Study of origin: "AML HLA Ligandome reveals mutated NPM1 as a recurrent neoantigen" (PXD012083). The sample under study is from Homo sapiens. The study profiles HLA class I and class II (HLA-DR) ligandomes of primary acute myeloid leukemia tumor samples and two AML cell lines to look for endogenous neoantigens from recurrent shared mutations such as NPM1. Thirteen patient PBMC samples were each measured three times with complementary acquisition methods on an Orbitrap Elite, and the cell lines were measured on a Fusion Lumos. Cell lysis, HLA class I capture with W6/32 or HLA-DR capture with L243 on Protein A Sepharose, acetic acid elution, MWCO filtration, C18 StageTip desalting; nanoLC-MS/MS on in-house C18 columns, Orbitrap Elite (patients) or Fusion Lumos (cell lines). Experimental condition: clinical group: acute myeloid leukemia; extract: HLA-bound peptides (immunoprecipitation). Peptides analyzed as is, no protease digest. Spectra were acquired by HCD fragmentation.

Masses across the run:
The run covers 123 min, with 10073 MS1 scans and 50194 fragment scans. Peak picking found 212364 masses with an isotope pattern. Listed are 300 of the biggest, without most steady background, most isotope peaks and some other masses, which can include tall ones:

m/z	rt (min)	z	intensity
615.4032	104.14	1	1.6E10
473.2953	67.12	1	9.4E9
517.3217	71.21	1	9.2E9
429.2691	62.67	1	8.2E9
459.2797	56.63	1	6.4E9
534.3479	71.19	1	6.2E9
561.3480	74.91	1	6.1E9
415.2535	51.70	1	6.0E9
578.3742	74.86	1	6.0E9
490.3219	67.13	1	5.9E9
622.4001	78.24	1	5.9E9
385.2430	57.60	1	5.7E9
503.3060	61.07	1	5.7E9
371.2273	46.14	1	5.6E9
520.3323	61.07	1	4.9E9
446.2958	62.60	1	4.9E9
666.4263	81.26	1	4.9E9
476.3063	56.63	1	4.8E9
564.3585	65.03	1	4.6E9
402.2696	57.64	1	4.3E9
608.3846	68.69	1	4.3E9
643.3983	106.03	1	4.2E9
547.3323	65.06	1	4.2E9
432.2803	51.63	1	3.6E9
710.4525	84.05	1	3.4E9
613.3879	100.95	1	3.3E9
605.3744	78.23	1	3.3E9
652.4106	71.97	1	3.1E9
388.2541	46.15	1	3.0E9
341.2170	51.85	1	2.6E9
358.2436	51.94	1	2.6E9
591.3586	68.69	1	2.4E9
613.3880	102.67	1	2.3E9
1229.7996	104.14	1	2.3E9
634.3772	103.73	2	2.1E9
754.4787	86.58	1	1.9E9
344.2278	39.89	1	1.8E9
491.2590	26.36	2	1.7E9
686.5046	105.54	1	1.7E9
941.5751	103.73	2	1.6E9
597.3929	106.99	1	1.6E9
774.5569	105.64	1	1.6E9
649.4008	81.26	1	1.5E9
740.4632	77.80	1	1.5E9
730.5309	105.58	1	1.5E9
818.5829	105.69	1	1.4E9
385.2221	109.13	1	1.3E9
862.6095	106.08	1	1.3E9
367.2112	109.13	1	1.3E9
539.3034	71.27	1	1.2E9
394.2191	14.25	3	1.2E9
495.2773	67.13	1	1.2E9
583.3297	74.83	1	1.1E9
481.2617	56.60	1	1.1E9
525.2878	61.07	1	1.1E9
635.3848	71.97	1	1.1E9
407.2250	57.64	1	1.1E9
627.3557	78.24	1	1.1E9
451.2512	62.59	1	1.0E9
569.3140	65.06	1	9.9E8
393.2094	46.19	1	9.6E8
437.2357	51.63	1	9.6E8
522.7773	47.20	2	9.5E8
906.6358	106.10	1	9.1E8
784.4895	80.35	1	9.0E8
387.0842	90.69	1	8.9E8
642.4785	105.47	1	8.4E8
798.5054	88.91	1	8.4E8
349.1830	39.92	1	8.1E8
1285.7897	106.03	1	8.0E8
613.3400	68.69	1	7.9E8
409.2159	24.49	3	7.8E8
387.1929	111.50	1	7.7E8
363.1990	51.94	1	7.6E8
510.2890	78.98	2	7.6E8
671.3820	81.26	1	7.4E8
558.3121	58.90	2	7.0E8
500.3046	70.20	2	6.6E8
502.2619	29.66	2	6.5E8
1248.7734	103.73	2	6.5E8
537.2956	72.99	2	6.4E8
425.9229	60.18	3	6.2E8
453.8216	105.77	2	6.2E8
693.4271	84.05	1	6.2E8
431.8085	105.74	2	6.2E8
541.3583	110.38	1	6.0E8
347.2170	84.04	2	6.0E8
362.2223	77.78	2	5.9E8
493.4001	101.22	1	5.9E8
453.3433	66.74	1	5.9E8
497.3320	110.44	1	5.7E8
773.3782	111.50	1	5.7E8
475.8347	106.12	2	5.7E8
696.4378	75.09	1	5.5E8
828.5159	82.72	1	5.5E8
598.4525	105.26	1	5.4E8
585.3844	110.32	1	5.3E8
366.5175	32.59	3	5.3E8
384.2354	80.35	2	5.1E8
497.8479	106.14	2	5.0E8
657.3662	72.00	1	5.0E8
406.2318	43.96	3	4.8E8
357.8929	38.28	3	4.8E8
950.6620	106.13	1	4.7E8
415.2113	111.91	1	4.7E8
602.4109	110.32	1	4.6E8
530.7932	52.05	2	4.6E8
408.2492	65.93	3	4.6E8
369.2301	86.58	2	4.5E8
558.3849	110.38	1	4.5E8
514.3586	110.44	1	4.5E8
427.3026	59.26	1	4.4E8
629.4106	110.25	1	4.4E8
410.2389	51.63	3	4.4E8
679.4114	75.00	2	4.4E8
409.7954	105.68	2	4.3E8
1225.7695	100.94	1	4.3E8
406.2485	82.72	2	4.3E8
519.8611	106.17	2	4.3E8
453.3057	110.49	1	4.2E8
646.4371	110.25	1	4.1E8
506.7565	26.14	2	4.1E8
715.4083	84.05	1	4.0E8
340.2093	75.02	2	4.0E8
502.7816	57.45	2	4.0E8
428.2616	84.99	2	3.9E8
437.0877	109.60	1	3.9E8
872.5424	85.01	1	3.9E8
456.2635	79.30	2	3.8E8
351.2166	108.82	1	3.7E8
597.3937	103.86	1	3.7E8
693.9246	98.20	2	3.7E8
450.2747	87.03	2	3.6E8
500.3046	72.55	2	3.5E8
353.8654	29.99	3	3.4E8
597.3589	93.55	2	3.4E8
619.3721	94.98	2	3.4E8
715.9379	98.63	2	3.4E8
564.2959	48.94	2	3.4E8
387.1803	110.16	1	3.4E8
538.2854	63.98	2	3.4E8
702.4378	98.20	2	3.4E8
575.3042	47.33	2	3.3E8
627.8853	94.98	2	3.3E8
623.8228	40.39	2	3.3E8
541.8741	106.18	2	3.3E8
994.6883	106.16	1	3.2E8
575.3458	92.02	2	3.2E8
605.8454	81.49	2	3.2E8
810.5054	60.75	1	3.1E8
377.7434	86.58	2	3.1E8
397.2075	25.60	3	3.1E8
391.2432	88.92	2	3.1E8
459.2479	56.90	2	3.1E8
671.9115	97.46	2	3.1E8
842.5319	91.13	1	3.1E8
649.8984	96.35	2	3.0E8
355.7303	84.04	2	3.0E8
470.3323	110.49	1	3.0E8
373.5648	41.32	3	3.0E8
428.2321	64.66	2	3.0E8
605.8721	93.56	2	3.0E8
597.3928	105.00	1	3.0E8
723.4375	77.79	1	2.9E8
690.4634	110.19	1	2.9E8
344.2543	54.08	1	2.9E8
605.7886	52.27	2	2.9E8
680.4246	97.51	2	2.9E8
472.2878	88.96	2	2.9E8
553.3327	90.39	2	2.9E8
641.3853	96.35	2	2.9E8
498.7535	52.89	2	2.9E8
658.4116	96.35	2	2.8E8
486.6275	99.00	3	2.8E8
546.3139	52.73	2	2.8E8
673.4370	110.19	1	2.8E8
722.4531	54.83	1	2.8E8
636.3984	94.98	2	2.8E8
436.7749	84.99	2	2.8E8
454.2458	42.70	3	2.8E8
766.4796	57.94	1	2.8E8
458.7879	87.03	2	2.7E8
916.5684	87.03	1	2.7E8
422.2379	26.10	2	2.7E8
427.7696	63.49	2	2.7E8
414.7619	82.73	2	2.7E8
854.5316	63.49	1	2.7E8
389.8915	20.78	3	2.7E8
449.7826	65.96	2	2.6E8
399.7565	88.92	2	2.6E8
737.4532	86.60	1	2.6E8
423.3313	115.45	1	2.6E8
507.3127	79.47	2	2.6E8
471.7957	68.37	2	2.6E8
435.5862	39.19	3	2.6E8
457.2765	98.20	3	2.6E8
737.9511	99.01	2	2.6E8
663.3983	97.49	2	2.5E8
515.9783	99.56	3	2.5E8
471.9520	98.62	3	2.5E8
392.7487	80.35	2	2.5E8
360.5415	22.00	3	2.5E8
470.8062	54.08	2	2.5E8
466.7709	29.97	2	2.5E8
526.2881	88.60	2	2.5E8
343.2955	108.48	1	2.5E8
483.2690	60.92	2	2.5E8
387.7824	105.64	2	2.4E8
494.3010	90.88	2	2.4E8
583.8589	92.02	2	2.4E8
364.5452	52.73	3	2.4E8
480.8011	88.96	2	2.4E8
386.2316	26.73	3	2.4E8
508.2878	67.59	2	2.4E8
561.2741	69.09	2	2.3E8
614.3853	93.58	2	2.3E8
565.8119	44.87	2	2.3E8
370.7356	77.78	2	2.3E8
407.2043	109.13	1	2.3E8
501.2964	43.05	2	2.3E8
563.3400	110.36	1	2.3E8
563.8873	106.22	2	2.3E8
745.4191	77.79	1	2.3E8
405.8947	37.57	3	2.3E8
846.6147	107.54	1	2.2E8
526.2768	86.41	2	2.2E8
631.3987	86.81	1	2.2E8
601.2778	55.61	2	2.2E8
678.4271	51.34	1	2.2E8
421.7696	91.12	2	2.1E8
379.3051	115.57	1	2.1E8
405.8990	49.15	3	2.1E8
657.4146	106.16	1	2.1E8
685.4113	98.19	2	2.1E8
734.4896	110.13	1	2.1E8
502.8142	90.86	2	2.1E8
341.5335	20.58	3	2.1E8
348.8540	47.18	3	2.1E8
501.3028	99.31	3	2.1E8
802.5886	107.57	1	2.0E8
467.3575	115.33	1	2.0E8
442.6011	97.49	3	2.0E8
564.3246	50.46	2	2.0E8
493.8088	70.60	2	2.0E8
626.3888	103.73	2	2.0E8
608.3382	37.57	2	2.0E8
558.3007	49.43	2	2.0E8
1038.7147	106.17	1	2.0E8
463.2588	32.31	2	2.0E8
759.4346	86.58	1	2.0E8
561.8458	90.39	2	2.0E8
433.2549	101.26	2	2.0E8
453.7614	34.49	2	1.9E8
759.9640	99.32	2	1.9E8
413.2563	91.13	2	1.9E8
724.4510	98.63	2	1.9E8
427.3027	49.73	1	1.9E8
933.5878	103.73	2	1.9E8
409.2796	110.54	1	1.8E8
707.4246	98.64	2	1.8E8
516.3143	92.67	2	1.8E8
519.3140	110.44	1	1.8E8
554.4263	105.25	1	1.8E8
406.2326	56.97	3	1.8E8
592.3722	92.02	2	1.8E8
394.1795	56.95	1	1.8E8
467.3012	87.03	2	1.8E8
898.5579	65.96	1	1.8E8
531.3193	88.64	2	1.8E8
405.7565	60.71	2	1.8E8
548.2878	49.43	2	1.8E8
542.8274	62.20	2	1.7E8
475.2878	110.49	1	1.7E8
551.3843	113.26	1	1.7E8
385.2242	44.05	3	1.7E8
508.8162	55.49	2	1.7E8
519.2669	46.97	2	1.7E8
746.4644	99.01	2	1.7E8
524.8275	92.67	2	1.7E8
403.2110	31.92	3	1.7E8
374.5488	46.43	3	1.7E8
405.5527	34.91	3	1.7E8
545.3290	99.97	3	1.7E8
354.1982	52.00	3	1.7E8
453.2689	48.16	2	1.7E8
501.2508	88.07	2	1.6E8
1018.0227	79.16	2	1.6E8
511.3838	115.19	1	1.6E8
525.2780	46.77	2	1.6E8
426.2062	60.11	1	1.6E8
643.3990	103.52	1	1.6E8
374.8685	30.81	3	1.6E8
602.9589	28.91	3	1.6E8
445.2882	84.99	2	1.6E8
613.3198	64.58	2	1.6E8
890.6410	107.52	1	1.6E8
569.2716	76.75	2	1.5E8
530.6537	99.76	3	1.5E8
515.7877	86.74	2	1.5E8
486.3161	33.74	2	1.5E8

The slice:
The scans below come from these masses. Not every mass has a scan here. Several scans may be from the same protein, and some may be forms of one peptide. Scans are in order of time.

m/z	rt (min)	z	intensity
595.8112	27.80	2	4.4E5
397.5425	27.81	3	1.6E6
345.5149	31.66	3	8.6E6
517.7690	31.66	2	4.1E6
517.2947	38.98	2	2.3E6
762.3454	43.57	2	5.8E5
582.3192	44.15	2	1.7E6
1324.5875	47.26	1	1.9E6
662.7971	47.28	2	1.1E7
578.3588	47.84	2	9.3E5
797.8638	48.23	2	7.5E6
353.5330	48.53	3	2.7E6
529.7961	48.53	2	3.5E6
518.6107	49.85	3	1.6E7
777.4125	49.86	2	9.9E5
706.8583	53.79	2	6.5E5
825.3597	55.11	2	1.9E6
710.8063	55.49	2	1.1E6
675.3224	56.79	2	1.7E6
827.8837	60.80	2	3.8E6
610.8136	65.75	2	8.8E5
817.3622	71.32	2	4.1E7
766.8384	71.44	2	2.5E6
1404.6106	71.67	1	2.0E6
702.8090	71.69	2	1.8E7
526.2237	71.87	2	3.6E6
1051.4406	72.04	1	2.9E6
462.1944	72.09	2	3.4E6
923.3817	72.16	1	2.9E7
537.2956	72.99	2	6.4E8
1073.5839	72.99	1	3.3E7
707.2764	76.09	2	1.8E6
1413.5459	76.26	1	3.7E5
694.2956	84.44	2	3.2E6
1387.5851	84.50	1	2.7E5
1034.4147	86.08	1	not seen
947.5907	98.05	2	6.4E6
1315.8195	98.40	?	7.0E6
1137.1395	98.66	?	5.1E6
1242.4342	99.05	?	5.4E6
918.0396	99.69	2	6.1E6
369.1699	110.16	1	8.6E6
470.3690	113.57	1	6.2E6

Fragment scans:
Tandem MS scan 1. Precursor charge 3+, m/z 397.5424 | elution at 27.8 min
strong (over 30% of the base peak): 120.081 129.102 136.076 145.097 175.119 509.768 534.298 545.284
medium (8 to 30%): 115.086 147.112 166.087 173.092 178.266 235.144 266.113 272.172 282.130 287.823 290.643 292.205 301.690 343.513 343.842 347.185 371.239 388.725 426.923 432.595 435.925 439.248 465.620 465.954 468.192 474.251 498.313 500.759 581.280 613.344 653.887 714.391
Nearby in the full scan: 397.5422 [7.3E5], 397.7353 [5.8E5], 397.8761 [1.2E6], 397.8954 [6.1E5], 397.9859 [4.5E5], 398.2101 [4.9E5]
ID: TAASEEARSLR, 99%
Protein: cAMP-dependent protein kinase type I-alpha regulatory subunit (PRKAR1A, P10644)
Peak identities:
509.768: y9^2
145.097: a2
545.284: y10^2
175.119: y1
474.251: y8^2
173.092: b2
301.690: y5^2
714.391: y6-17
500.759: y9-18^2

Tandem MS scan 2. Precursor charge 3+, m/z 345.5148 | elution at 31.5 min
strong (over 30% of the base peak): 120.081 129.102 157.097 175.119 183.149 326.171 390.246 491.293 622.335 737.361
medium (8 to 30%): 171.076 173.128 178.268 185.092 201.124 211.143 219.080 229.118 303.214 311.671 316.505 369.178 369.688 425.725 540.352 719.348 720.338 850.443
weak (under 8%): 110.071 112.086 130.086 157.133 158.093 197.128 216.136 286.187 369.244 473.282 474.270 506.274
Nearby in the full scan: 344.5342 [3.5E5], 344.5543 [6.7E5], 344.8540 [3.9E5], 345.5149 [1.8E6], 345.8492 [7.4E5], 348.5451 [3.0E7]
ID: SPIDMTSKR, 99%
Protein: Nuclear factor interleukin-3-regulated protein (NFIL3, Q16649)
Peak identities:
737.361: y6
491.293: y4
622.335: y5
175.119: y1
183.149: internal-PI-28
390.246: y3
157.097: a2
326.171: internal-PID
316.505: y8^3
850.443: y7
303.214: y2
229.118: internal-ID
201.124: internal-ID-28
425.725: y7^2
311.671: y5^2
719.348: y6-18
185.092: b2
720.338: y6-17
211.143: internal-PI
474.270: y4-17
216.136: internal-SK
286.187: y2-17
473.282: y4-18
112.086: immonium R-17
158.093: y1-17

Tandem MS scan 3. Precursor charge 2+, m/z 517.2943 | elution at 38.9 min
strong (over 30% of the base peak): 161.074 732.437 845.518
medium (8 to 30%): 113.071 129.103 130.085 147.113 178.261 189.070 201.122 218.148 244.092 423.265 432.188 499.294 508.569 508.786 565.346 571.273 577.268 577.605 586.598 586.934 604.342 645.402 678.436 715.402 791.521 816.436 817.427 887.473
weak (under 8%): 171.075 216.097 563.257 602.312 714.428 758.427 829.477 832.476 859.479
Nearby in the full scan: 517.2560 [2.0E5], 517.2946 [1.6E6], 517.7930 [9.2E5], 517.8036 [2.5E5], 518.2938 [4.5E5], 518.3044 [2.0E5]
ID: GMISGRLTAK, 99%
Protein: ATP-dependent RNA helicase DHX29 (DHX29, Q7Z478)
Peak identities:
732.437: y7
845.518: y8
161.074: a2
423.265: y8^2
189.070: b2
645.402: y6
147.113: y1
129.103: y1-18
715.402: b7
887.473: b9
816.436: b8
130.085: y1-17
218.148: y2
508.786: precursor-17^2
201.122: y2-17
602.312: b6
859.479: a9
714.428: y7-18

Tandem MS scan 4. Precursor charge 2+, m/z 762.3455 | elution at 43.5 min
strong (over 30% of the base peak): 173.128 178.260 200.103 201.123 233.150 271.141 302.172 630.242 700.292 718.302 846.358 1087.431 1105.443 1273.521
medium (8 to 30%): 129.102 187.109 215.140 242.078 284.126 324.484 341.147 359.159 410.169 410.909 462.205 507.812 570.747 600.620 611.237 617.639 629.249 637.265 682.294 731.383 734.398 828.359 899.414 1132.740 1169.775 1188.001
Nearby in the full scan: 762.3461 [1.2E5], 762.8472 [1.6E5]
ID: QAASSDSAQGSDVSLT, 90%
Protein: HLA class I histocompatibility antigen, A alpha chain (HLA-A, P04439)
Peak identities:
173.128: internal-SL-28
1105.443: b12
200.103: b2
233.150: y2
302.172: y3-18
700.292: b8-18
846.358: b9
718.302: b8
271.141: b3
201.123: internal-SL
630.242: b7-17
1087.431: b12-18
1273.521: b14-18
828.359: b9-18
187.109: internal-VS
341.147: b4-17
215.140: y2-18
629.249: b7-18
359.159: internal-GSDV

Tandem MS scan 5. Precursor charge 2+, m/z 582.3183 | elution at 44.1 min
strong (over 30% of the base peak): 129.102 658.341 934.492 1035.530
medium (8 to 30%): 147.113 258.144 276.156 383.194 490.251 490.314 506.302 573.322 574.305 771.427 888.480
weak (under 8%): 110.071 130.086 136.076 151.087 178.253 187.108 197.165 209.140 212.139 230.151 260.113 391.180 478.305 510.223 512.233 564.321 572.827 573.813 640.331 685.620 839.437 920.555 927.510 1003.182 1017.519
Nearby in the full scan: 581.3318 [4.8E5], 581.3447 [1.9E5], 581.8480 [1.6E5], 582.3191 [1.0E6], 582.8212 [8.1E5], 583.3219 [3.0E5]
ID: KTYLPAVDEK, 99%
Protein: Apolipoprotein C-II (APOC2, P02655)
Peak identities:
658.341: y6
129.102: y1-18
934.492: y8
1035.530: y9
276.156: y2
383.194: internal-PAVD
258.144: y2-18
771.427: y7
888.480: b8
506.302: b4
573.322: precursor-18^2
490.251: y4
147.113: y1
136.076: immonium Y
1017.519: b9
391.180: y3
573.813: precursor-17^2
230.151: b2
130.086: y1-17
512.233: internal-PAVDE
640.331: y6-18
478.305: a4
212.139: b2-18

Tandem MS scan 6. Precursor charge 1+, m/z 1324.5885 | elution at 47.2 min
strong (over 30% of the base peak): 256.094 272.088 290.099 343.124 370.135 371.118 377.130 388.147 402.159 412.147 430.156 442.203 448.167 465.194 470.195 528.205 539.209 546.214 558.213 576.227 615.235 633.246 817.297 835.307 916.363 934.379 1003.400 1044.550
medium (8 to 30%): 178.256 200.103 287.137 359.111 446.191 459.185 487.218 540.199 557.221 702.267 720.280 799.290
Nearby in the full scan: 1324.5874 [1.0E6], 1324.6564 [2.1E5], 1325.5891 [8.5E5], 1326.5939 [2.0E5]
ID: SSDSAQGSDVSLTA, 99%
Protein: HLA class I histocompatibility antigen, A alpha chain (HLA-A, P04439)
Peak identities:
388.147: internal-QGSD
835.307: b9
576.227: b6
448.167: b5
817.297: b9-18
377.130: b4
633.246: b7
290.099: b3
916.363: b10-18
934.379: b10
615.235: b7-18
402.159: internal-DSAQ
1003.400: b11-18
720.280: b8
287.137: internal-SAQ
702.267: b8-18

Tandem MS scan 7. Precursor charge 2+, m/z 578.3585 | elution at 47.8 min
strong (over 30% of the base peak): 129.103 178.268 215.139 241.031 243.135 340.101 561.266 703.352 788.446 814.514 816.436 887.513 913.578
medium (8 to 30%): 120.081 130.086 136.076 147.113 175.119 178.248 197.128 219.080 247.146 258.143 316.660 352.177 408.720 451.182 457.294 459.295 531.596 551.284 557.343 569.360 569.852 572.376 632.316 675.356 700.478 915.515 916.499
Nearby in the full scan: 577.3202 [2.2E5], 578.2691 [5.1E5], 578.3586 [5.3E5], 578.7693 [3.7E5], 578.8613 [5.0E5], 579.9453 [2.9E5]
ID: EIVNKLIAQK, 99%
Protein: E3 UFM1-protein ligase 1 (UFL1, O94874)
Peak identities:
215.139: a2
129.103: y1-18
913.578: y8
814.514: y7
243.135: b2
569.852: precursor-17^2
147.113: y1
569.360: precursor-18^2
457.294: y8^2
258.143: y2-17
700.478: y6
572.376: y5
459.295: y4
130.086: y1-17

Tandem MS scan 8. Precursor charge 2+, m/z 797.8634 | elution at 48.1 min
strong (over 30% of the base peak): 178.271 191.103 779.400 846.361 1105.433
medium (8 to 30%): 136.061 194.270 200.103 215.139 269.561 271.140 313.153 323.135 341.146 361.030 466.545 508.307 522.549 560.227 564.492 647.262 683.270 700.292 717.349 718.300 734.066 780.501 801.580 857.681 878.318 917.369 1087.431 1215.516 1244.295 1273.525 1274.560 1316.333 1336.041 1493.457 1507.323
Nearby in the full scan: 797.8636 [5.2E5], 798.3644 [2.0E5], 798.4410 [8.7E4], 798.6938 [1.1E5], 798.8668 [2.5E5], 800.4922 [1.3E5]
Against scan 4, this peptide measures about 71.04 Da heavier. Shared peaks include scan 4's b2, b3, b8, b9 and b12.
ID: QAASSDSAQGSDVSLTA, 99%
Protein: HLA class I histocompatibility antigen, A alpha chain (HLA-A, P04439)
Peak identities:
191.103: y2
846.361: b9
1105.433: b12
1273.525: b14-18
1087.431: b12-18
200.103: b2
271.140: b3
215.139: internal-LT
560.227: b6
647.262: b7
341.146: b4-17
700.292: b8-18
718.300: b8

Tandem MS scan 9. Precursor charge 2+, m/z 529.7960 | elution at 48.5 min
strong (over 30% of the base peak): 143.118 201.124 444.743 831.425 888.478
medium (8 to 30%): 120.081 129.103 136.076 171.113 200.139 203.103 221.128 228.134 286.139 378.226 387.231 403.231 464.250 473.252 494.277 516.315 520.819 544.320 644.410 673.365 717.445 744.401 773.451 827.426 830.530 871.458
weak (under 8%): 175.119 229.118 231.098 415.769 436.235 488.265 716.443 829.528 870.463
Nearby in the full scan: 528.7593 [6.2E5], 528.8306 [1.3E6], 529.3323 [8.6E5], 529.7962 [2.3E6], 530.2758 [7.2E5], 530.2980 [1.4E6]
ID: AVDEKLRDL, 99%
Protein: Apolipoprotein C-II (APOC2, P02655)
Peak identities:
888.478: y7
143.118: a2
444.743: y7^2
644.410: y5
773.451: y6
171.113: b2
516.315: y4
494.277: y8^2
286.139: b3
403.231: y3
387.231: y6^2
378.226: y6-18^2
464.250: b8^2
871.458: y7-17
229.118: y2-18
870.463: y7-18

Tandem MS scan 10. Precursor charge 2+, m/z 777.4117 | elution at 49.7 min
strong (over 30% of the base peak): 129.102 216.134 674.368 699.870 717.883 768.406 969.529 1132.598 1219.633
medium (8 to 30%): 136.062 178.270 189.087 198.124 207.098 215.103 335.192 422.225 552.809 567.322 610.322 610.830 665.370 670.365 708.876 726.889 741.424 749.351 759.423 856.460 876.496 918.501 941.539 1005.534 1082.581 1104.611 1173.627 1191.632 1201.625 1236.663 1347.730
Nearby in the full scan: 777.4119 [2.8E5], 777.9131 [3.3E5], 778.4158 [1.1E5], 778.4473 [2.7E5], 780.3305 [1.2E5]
ID: VDEKLRDLYSKST, 99%
Protein: Apolipoprotein C-II (APOC2, P02655)
Peak identities:
674.368: b11^2
717.883: b12^2
1132.598: b9
1219.633: b10
216.134: internal-SK
969.529: b8
768.406: precursor-18^2
856.460: b7
1201.625: b10-18
708.876: b12-18^2
1347.730: b11
335.192: y3
670.365: y11^2
1104.611: a9
422.225: y4
665.370: b11-18^2
189.087: y2-18
1191.632: a10
941.539: a8
198.124: internal-SK-18
215.103: b2
741.424: b6
207.098: y2
1082.581: y9
610.322: b10^2

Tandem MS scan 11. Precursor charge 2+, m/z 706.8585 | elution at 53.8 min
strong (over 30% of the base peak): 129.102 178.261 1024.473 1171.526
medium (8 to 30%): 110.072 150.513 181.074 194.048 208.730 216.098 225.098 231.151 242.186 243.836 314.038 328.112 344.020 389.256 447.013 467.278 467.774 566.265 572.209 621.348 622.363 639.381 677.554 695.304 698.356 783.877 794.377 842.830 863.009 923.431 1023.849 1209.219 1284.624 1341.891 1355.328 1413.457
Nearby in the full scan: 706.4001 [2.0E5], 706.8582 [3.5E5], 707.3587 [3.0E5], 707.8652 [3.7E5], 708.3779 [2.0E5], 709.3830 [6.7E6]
ID: KLFTEVEGTCTGK, 99%
Protein: DNA-directed RNA polymerase II subunit RPB7 (POLR2G, P62487)
Peak identities:
1171.526: y11
129.102: y1-18
1024.473: y10
566.265: y6
1284.624: y12
695.304: y7
923.431: y9
794.377: y8
698.356: precursor-17^2
389.256: b3
242.186: b2

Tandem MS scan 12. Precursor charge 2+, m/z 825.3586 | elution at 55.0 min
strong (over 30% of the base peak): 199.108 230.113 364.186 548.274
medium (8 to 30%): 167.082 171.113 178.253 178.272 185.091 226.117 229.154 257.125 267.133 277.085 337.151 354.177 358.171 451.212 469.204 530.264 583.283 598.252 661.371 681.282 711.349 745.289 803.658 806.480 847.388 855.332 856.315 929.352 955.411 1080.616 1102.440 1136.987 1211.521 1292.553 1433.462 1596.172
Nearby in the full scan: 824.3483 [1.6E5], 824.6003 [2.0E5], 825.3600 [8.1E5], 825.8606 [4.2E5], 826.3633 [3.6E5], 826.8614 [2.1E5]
ID: TQQPQQDEM[Oxidation]PSPTF, 99%
Protein: Apolipoprotein C-II (APOC2, P02655)
Peak identities:
364.186: y3
230.113: b2
199.108: internal-PT
548.274: y5
171.113: internal-PT-28
469.204: internal-PQQD
354.177: internal-QQP
358.171: b3
267.133: y2
185.091: internal-PS
1102.440: b9
955.411: b8
530.264: y5-18
226.117: internal-QP
451.212: y4
257.125: internal-QQ
1292.553: y11
277.085: internal-EM[Oxidation]
583.283: b5
167.082: internal-PS-18
711.349: b6

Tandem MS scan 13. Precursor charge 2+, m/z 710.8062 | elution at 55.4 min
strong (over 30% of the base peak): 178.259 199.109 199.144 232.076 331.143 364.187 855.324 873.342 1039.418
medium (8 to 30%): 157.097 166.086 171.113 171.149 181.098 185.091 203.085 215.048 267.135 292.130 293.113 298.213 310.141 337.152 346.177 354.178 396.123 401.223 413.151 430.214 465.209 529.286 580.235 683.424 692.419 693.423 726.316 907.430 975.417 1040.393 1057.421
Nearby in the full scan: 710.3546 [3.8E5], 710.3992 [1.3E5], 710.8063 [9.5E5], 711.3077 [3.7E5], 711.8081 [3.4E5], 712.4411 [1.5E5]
Relative to scan 12, the neutral mass is about 229.10 Da lighter. The peaks in common include scan 12's y2 and y3. Moved by the same mass: that scan's b5 to 354.178 (b3 here), b9 to 873.342 (b7 here).
ID: QPQQDEM[Oxidation]PSPTF, 99%
Protein: Apolipoprotein C-II (APOC2, P02655)
Peak identities:
364.187: y3
855.324: b7-18
1039.418: b9-18
873.342: b7
267.135: y2
337.152: b3-17
465.209: b4-17
354.178: b3
580.235: b5-17
1040.393: b9-17
346.177: y3-18
1057.421: b9
166.086: y1

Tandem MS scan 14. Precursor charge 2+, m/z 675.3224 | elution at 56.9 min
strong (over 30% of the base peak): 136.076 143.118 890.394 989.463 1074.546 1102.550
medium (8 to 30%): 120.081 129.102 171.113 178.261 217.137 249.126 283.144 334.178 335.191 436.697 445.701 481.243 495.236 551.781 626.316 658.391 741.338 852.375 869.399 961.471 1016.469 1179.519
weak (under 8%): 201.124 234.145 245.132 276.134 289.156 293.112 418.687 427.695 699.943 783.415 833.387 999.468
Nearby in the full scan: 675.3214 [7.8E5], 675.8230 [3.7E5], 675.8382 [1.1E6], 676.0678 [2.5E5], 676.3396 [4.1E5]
ID: AVYFQDYQTSK, 99%
Protein: Nuclear factor interleukin-3-regulated protein (NFIL3, Q16649)
Peak identities:
136.076: immonium Y
143.118: a2
1016.469: y8
869.399: y7
741.338: y6
1179.519: y9
171.113: b2
852.375: y7-17
626.316: y5
129.102: y1-18
120.081: immonium F
335.191: y3
481.243: b4
334.178: b3
234.145: y2

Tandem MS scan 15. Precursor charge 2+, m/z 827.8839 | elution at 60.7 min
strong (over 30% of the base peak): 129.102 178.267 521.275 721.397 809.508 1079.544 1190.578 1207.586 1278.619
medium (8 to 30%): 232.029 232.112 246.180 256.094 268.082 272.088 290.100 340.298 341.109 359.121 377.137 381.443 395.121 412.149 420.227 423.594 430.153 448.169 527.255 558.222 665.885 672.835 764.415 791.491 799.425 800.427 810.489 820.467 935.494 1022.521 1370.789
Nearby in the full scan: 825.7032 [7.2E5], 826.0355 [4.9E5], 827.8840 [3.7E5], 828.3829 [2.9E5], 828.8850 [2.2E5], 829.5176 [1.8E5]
Relative to scan 6, this peptide measures about 330.17 Da heavier. The peaks in common include that scan's b3, b4 and b5.
ID: SSDSAQGSDVSLTACKV, 99%
Protein: HLA class I histocompatibility antigen, A alpha chain (HLA-A, P04439)
Peak identities:
1079.544: y11
721.397: y7
1207.586: y12
1190.578: y12-17
1278.619: y13
521.275: y5
420.227: y4
359.121: b4-18
272.088: b3-18
232.112: internal-CK
290.100: b3
448.169: b5
1022.521: y10
820.467: y8
935.494: y9
430.153: b5-18
558.222: b6-18
377.137: b4
246.180: y2

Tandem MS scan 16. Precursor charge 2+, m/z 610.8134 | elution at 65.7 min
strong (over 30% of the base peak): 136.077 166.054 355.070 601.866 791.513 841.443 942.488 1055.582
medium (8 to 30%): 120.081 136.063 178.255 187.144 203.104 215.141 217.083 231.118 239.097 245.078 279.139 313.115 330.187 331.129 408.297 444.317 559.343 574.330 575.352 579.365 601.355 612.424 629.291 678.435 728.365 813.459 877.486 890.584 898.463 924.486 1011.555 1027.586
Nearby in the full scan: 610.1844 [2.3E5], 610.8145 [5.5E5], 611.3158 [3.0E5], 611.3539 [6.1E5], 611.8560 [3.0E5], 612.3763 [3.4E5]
ID: DEVERVITIM[Oxidation], 99%
Protein: Small ribosomal subunit protein uS13 (RPS18, P62269)
Peak identities:
166.054: y1
942.488: b8
1055.582: b9
841.443: b7
1027.586: a9
217.083: a2
245.078: b2
924.486: b8-18
877.486: y7
728.365: b6
574.330: y5-18
279.139: y2
629.291: b5
215.141: y2-64
Probably co-isolated: DTNVLVYIKR (2+, m/z 610.85): b3 331.129, y4 579.365, y5 678.435, y6 791.513, y7 890.584

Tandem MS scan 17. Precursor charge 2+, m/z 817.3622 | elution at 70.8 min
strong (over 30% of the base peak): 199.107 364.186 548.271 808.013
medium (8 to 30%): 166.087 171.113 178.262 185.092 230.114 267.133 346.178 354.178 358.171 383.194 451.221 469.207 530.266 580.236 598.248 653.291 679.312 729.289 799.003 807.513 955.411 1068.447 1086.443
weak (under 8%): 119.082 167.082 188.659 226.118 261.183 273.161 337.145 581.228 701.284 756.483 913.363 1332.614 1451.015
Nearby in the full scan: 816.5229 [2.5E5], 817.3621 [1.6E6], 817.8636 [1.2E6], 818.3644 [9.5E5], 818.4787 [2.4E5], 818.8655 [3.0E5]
Against scan 12, the neutral mass is about 15.99 Da lighter. Recurring here: scan 12's b2, b3, b8, y2, y3, y4 and y5. Moved by the same mass: scan 12's b9 to 1086.443.
ID: TQQPQQDEMPSPTF, 99%
Protein: Apolipoprotein C-II (APOC2, P02655)
Peak identities:
364.186: y3
199.107: internal-PT
548.271: y5
230.114: b2
354.178: internal-QQP
267.133: y2
358.171: b3
171.113: internal-PT-28
729.289: internal-PQQDEM
469.207: internal-PQQD
1086.443: b9
598.248: internal-PQQDE
346.178: y3-18
383.194: internal-PSPT
955.411: b8
451.221: y4
679.312: y6
530.266: y5-18
185.092: internal-PS
1068.447: b9-18
166.087: y1
167.082: internal-PS-18
226.118: internal-QP

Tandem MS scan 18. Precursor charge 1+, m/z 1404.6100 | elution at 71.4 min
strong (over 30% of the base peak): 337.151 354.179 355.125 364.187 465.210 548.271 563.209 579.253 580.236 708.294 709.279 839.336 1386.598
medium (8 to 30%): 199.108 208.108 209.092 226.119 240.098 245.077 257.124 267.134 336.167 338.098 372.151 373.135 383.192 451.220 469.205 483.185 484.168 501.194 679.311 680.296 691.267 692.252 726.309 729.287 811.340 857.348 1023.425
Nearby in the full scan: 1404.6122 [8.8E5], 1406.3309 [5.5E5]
Compared with scan 13, this peptide measures about 16.00 Da lighter. The peaks in common include that scan's b3, y2 and y3. Shifted by that mass: that scan's b7 to 857.348.
ID: QPQQDEMPSPTF, 99%
Protein: Apolipoprotein C-II (APOC2, P02655)
Peak identities:
364.187: y3
1386.598: precursor-18
709.279: b6-17
548.271: y5
708.294: b6-18
355.125: internal-QDE-18
839.336: b7-18
354.179: b3
501.194: internal-QQDE
372.151: internal-QQD
199.108: internal-PT
257.124: internal-QQ
373.135: internal-QDE
451.220: y4
679.311: y6
226.119: b2
267.134: y2
729.287: internal-PQQDEM
857.348: b7
726.309: b6
1023.425: b9-18
469.205: internal-PQQD
245.077: internal-DE
383.192: internal-PSPT

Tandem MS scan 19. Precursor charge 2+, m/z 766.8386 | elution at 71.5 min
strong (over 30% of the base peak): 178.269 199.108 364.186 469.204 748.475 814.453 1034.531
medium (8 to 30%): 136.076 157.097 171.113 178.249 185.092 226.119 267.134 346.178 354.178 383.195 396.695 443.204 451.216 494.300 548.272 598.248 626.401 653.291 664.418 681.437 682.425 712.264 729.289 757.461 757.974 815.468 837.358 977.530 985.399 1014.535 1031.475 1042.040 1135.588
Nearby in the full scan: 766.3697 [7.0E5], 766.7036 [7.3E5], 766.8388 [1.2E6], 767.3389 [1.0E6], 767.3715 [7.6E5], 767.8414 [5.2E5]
Compared with scan 17, the neutral mass is about 101.05 Da lighter. The peaks in common include that scan's y2, y3, y4 and y5. Shifted by that mass: scan 17's b9 to 985.399 (b8 here).
ID: QQPQQDEMPSPTF, 90%
Protein: Apolipoprotein C-II (APOC2, P02655)
Peak identities:
364.186: y3
469.204: internal-PQQD
598.248: internal-PQQDE
267.134: y2
354.178: b3
729.289: internal-PQQDEM
985.399: b8
548.272: y5
346.178: y3-18
451.216: y4
383.195: internal-PSPT

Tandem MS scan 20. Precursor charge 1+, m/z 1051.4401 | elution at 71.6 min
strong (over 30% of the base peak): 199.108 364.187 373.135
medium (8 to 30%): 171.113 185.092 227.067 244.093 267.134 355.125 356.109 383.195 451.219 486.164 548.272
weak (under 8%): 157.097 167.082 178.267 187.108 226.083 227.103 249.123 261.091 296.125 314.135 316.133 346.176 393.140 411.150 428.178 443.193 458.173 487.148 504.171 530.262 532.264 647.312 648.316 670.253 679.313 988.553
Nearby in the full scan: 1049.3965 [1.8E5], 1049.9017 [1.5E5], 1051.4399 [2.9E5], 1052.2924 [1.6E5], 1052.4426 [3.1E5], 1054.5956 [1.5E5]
Relative to scan 18, this peptide measures about 353.17 Da lighter. Shared peaks include scan 18's y2, y3, y4, y5 and y6. Shifted by that mass: that scan's b6 to 373.135 (b3 here), b7 to 504.171 (b4 here).
ID: QDEMPSPTF, 99%
Protein: Apolipoprotein C-II (APOC2, P02655)
Peak identities:
364.187: y3
373.135: b3
199.108: internal-PT
548.272: y5
244.093: b2
451.219: y4
486.164: b4-18
267.134: y2
171.113: internal-PT-28
185.092: internal-PS
383.195: internal-PSPT
346.176: y3-18
530.262: y5-18
157.097: internal-PS-28
316.133: internal-MPS
504.171: b4
261.091: internal-EM
167.082: internal-PS-18
487.148: b4-17
249.123: y2-18
679.313: y6
670.253: b6-18

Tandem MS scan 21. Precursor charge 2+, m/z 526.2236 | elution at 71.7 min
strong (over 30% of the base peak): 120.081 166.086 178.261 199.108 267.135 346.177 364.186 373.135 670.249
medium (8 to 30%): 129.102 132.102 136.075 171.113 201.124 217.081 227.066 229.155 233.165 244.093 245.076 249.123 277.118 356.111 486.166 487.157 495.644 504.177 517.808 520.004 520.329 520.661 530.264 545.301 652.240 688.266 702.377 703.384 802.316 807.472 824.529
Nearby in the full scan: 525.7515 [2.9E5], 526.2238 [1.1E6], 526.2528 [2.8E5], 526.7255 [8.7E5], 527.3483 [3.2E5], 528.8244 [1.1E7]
Same neutral mass as scan 20, at another charge and at about the same time. The peaks in common include that scan's b2, b3, b4, y2 and y3.
ID: QDEMPSPTF, 99%
Protein: Apolipoprotein C-II (APOC2, P02655)
Peak identities:
120.081: immonium F
166.086: y1
373.135: b3
364.186: y3
670.249: b6-18
199.108: internal-PT
346.177: y3-18
267.135: y2
171.113: internal-PT-28
530.264: y5-18
245.076: internal-DE
356.111: b3-17
486.166: b4-18
504.177: b4
217.081: internal-DE-28
227.066: b2-17
249.123: y2-18
244.093: b2
487.157: b4-17
688.266: b6

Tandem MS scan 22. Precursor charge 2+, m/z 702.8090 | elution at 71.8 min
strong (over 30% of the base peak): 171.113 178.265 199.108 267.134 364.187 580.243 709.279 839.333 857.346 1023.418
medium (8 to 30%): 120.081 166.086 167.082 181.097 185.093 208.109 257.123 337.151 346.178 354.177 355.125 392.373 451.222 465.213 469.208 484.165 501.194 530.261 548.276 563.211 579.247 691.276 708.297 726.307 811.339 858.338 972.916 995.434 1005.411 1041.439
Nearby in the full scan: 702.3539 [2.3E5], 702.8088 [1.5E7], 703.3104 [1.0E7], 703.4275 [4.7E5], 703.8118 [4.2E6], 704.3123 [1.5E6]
Same neutral mass as scan 18, at another charge and at about the same time. Recurring here: that scan's b3, b6, b7, y2, y3, y4 and y5.
ID: QPQQDEMPSPTF, 99%
Protein: Apolipoprotein C-II (APOC2, P02655)
Peak identities:
364.187: y3
1023.418: b9-18
199.108: internal-PT
709.279: b6-17
857.346: b7
171.113: internal-PT-28
839.333: b7-18
580.243: b5-17
267.134: y2
530.261: y5-18
346.178: y3-18
337.151: b3-17
465.213: b4-17
548.276: y5
166.086: y1
726.307: b6
708.297: b6-18
120.081: immonium F
1041.439: b9
181.097: internal-PT-18
451.222: y4
501.194: internal-QQDE
257.123: internal-QQ
469.208: internal-PQQD
579.247: b5-18
167.082: internal-PS-18
354.177: b3
208.109: b2-18
185.093: internal-PS

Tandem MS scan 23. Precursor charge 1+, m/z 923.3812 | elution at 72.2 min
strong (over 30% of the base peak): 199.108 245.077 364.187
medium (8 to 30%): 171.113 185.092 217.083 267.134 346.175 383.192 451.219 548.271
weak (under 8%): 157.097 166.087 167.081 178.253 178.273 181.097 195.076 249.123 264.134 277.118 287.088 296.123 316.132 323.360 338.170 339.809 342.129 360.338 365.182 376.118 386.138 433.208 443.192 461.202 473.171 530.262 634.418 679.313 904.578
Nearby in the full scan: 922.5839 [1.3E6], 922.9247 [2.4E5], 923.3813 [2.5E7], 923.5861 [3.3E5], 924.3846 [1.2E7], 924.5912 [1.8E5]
Compared with scan 21, this peptide measures about 128.06 Da lighter. Shared peaks include scan 21's y1, y2 and y3. Moved by the same mass: that scan's b3 to 245.077 (b2 here), b4 to 376.118 (b3 here).
ID: DEMPSPTF, 99%
Protein: Apolipoprotein C-II (APOC2, P02655)
Peak identities:
364.187: y3
199.108: internal-PT
245.077: b2
548.271: y5
267.134: y2
451.219: y4
171.113: internal-PT-28
185.092: internal-PS
346.175: y3-18
217.083: a2
383.192: internal-PSPT
376.118: b3
157.097: internal-PS-28
167.081: internal-PS-18
530.262: y5-18
316.132: internal-MPS
181.097: internal-PT-18
679.313: y6
433.208: y4-18
249.123: y2-18
166.087: y1
473.171: b4

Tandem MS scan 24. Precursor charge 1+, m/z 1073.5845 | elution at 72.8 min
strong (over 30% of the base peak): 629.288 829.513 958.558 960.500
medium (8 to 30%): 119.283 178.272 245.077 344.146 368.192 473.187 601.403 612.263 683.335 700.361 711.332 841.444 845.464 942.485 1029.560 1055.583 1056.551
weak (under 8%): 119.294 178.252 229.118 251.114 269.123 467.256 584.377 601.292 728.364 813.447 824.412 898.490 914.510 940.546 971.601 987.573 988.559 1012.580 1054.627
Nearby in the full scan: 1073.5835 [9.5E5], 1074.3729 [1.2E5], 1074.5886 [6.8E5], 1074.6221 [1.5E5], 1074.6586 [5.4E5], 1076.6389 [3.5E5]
Relative to scan 16, this peptide measures about 147.04 Da lighter. Recurring here: that scan's b2, b5, b6, b7 and b8.
ID: DEVERVITI, 99%
Protein: Small ribosomal subunit protein uS13 (RPS18, P62269)
Peak identities:
958.558: y8
829.513: y7
629.288: b5
612.263: b5-17
1055.583: precursor-18
711.332: b6-17
245.077: b2
601.403: y5
344.146: b3
1056.551: precursor-17
942.485: b8
473.187: b4
841.444: b7
700.361: a6
813.447: a7
940.546: y8-18
728.364: b6
229.118: internal-EV
601.292: a5
584.377: y5-17
824.412: b7-17

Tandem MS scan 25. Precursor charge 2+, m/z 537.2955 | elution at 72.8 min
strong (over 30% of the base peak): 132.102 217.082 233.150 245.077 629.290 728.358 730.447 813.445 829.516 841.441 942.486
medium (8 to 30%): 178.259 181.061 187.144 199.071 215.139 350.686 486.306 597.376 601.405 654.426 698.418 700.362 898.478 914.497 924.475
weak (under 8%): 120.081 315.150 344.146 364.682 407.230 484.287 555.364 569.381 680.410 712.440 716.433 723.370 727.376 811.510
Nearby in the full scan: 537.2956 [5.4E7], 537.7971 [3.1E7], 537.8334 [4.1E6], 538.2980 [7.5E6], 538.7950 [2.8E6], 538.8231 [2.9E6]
Same neutral mass as scan 24, in a different charge state and at about the same time. The peaks in common include scan 24's b2, b3, b5, b6, b7, b8, y5 and y7.
ID: DEVERVITI, 99%
Protein: Small ribosomal subunit protein uS13 (RPS18, P62269)
Peak identities:
829.516: y7
233.150: y2
841.441: b7
245.077: b2
217.082: a2
728.358: b6
730.447: y6
813.445: a7
132.102: y1
629.290: b5
942.486: b8
924.475: b8-18
700.362: a6
215.139: y2-18
601.405: y5
914.497: a8
315.150: b5^2
344.146: b3
712.440: y6-18
484.287: internal-VERV
364.682: b6^2
811.510: y7-18

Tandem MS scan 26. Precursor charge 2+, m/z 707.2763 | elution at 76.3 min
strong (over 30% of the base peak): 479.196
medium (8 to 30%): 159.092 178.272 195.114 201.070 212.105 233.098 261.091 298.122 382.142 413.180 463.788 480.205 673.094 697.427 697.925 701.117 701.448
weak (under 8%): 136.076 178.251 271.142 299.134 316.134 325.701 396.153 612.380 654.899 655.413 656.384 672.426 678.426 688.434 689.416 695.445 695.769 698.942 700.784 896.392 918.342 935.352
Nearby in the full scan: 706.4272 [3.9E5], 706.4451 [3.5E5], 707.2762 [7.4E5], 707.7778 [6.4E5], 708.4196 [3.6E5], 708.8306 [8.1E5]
ID: MEFDPNSNPPCY, 90%
Protein: DNA-directed RNA polymerase II subunit RPB7 (POLR2G, P62487)
Peak identities:
479.196: y4
382.142: y3
261.091: b2
233.098: a2
413.180: internal-PNSN
298.122: internal-PPC
935.352: b8
136.076: immonium Y
918.342: b8-17
299.134: internal-PNS

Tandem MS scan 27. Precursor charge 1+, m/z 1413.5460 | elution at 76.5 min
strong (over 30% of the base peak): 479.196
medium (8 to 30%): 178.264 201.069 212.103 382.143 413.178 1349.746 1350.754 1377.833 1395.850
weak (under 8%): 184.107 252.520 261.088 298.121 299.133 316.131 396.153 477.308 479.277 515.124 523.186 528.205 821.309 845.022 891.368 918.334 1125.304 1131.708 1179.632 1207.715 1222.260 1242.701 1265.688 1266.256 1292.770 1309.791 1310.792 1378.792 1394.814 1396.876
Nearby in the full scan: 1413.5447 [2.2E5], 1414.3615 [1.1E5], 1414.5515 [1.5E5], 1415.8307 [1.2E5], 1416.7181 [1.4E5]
The same neutral mass as scan 26, in a different charge state and at about the same time. Recurring here: that scan's b2, y3 and y4.
ID: MEFDPNSNPPCY, 90%
Protein: DNA-directed RNA polymerase II subunit RPB7 (POLR2G, P62487)
Peak identities:
479.196: y4
382.143: y3
413.178: internal-PNSN
201.069: internal-PC
212.103: internal-PN
299.133: internal-PNS
918.334: b8-17
261.088: b2
298.121: internal-PPC
523.186: b4
821.309: b7
891.368: y8
184.107: internal-PN-28

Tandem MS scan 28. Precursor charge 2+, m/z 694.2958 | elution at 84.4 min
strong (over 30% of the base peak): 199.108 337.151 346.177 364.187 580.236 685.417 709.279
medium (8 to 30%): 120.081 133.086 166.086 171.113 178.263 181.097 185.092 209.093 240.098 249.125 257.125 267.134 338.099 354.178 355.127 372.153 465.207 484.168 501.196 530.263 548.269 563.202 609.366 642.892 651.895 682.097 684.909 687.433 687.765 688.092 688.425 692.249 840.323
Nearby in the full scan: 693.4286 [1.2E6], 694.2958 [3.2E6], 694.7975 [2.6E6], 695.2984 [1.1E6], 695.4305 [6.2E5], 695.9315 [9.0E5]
Against scan 18, this peptide measures about 17.03 Da lighter. Shared peaks include scan 18's y2, y3 and y5. Shifted by that mass: scan 18's b2 to 209.093, b3 to 337.151, b6 to 709.279, b7 to 840.323.
ID: [Gln->pyro-Glu]-QPQQDEMPSPTF, 99%
Protein: Apolipoprotein C-II (APOC2, P02655)
Peak identities:
364.187: y3
709.279: b6
337.151: b3
580.236: b5
199.108: internal-PT
346.177: y3-18
267.134: y2
171.113: internal-PT-28
530.263: y5-18
548.269: y5
465.207: b4
257.125: internal-QQ
166.086: y1
209.093: b2
692.249: b6-17
120.081: immonium F
354.178: internal-PQQ
501.196: internal-QQDE
181.097: a2
840.323: b7
185.092: internal-PS
372.153: internal-QQD
249.125: y2-18

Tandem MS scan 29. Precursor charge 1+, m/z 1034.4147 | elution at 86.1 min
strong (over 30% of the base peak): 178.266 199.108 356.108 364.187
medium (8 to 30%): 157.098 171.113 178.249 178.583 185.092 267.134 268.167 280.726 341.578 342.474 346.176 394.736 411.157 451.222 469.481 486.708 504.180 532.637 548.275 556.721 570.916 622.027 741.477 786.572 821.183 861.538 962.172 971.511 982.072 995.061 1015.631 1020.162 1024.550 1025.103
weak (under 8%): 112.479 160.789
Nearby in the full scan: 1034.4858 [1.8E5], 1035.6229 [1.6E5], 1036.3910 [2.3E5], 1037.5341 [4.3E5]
Against scan 21, this peptide measures about 17.03 Da lighter. Shared peaks include scan 21's y2 and y3. Moved by the same mass: that scan's b3 to 356.108.
ID: [Gln->pyro-Glu]-QDEMPSPTF, 99%
Protein: Apolipoprotein C-II (APOC2, P02655)
Peak identities:
364.187: y3
356.108: b3
267.134: y2
548.275: y5
451.222: y4
346.176: y3-18

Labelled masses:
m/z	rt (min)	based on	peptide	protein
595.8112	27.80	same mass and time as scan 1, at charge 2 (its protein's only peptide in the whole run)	TAASEEARSLR	PRKAR1A (rests on one peptide)
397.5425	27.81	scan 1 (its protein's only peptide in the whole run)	TAASEEARSLR	PRKAR1A (rests on one peptide)
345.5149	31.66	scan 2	SPIDMTSKR	NFIL3
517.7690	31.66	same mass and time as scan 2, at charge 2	SPIDMTSKR	NFIL3
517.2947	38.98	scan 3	GMISGRLTAK	DHX29
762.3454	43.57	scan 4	QAASSDSAQGSDVSLT	HLA-A
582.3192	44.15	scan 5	KTYLPAVDEK	APOC2
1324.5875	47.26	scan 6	SSDSAQGSDVSLTA	HLA-A
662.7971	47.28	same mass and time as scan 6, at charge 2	SSDSAQGSDVSLTA	HLA-A
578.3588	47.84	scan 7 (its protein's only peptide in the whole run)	EIVNKLIAQK	UFL1 (rests on one peptide)
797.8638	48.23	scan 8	QAASSDSAQGSDVSLTA	HLA-A
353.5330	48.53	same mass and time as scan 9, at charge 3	AVDEKLRDL	APOC2
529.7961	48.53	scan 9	AVDEKLRDL	APOC2
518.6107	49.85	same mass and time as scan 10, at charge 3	VDEKLRDLYSKST	APOC2
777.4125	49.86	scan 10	VDEKLRDLYSKST	APOC2
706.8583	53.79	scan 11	KLFTEVEGTCTGK	POLR2G
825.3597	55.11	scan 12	TQQPQQDEM[Oxidation]PSPTF	APOC2
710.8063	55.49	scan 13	QPQQDEM[Oxidation]PSPTF	APOC2
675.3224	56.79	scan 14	AVYFQDYQTSK	NFIL3
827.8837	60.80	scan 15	SSDSAQGSDVSLTACKV	HLA-A
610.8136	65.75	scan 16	DEVERVITIM[Oxidation]	RPS18
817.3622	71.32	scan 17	TQQPQQDEMPSPTF	APOC2
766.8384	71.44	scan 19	QQPQQDEMPSPTF	APOC2
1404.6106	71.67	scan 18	QPQQDEMPSPTF	APOC2
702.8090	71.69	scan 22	QPQQDEMPSPTF	APOC2
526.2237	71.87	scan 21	QDEMPSPTF	APOC2
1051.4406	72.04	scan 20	QDEMPSPTF	APOC2
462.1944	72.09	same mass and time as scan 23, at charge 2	DEMPSPTF	APOC2
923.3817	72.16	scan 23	DEMPSPTF	APOC2
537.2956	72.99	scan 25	DEVERVITI	RPS18
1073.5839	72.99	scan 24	DEVERVITI	RPS18
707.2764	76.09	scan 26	MEFDPNSNPPCY	POLR2G
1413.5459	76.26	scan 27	MEFDPNSNPPCY	POLR2G
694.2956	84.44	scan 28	[Gln->pyro-Glu]-QPQQDEMPSPTF	APOC2
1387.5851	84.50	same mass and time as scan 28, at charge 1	[Gln->pyro-Glu]-QPQQDEMPSPTF	APOC2
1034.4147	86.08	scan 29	[Gln->pyro-Glu]-QDEMPSPTF	APOC2
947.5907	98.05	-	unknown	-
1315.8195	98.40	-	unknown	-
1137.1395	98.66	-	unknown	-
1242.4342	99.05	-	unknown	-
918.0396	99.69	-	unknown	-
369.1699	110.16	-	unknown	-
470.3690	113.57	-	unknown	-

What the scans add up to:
- Scans 2 and 14: 2 peptides of Nuclear factor interleukin-3-regulated protein (NFIL3, Q16649). These scans cover residues 146-156 and 353-361 of its 462 residues.
- Scans 4, 6, 8 and 15: 4 peptides of HLA class I histocompatibility antigen, A alpha chain (HLA-A, P04439). These scans cover residues 346-365 of its 365 residues.
- Scans 5, 9, 10, 12, 13, 17, 18, 19, 20, 21, 22, 23, 28 and 29: 8 peptides of Apolipoprotein C-II (APOC2, P02655). These scans cover residues 23-36 and 61-79 of its 101 residues.
- Scans 11, 26 and 27: 2 peptides of DNA-directed RNA polymerase II subunit RPB7 (POLR2G, P62487). These scans cover residues 29-41 and 117-128 of its 172 residues.
- Scans 16, 24 and 25: 2 peptides of Small ribosomal subunit protein uS13 (RPS18, P62269). These scans cover residues 62-71 of its 152 residues.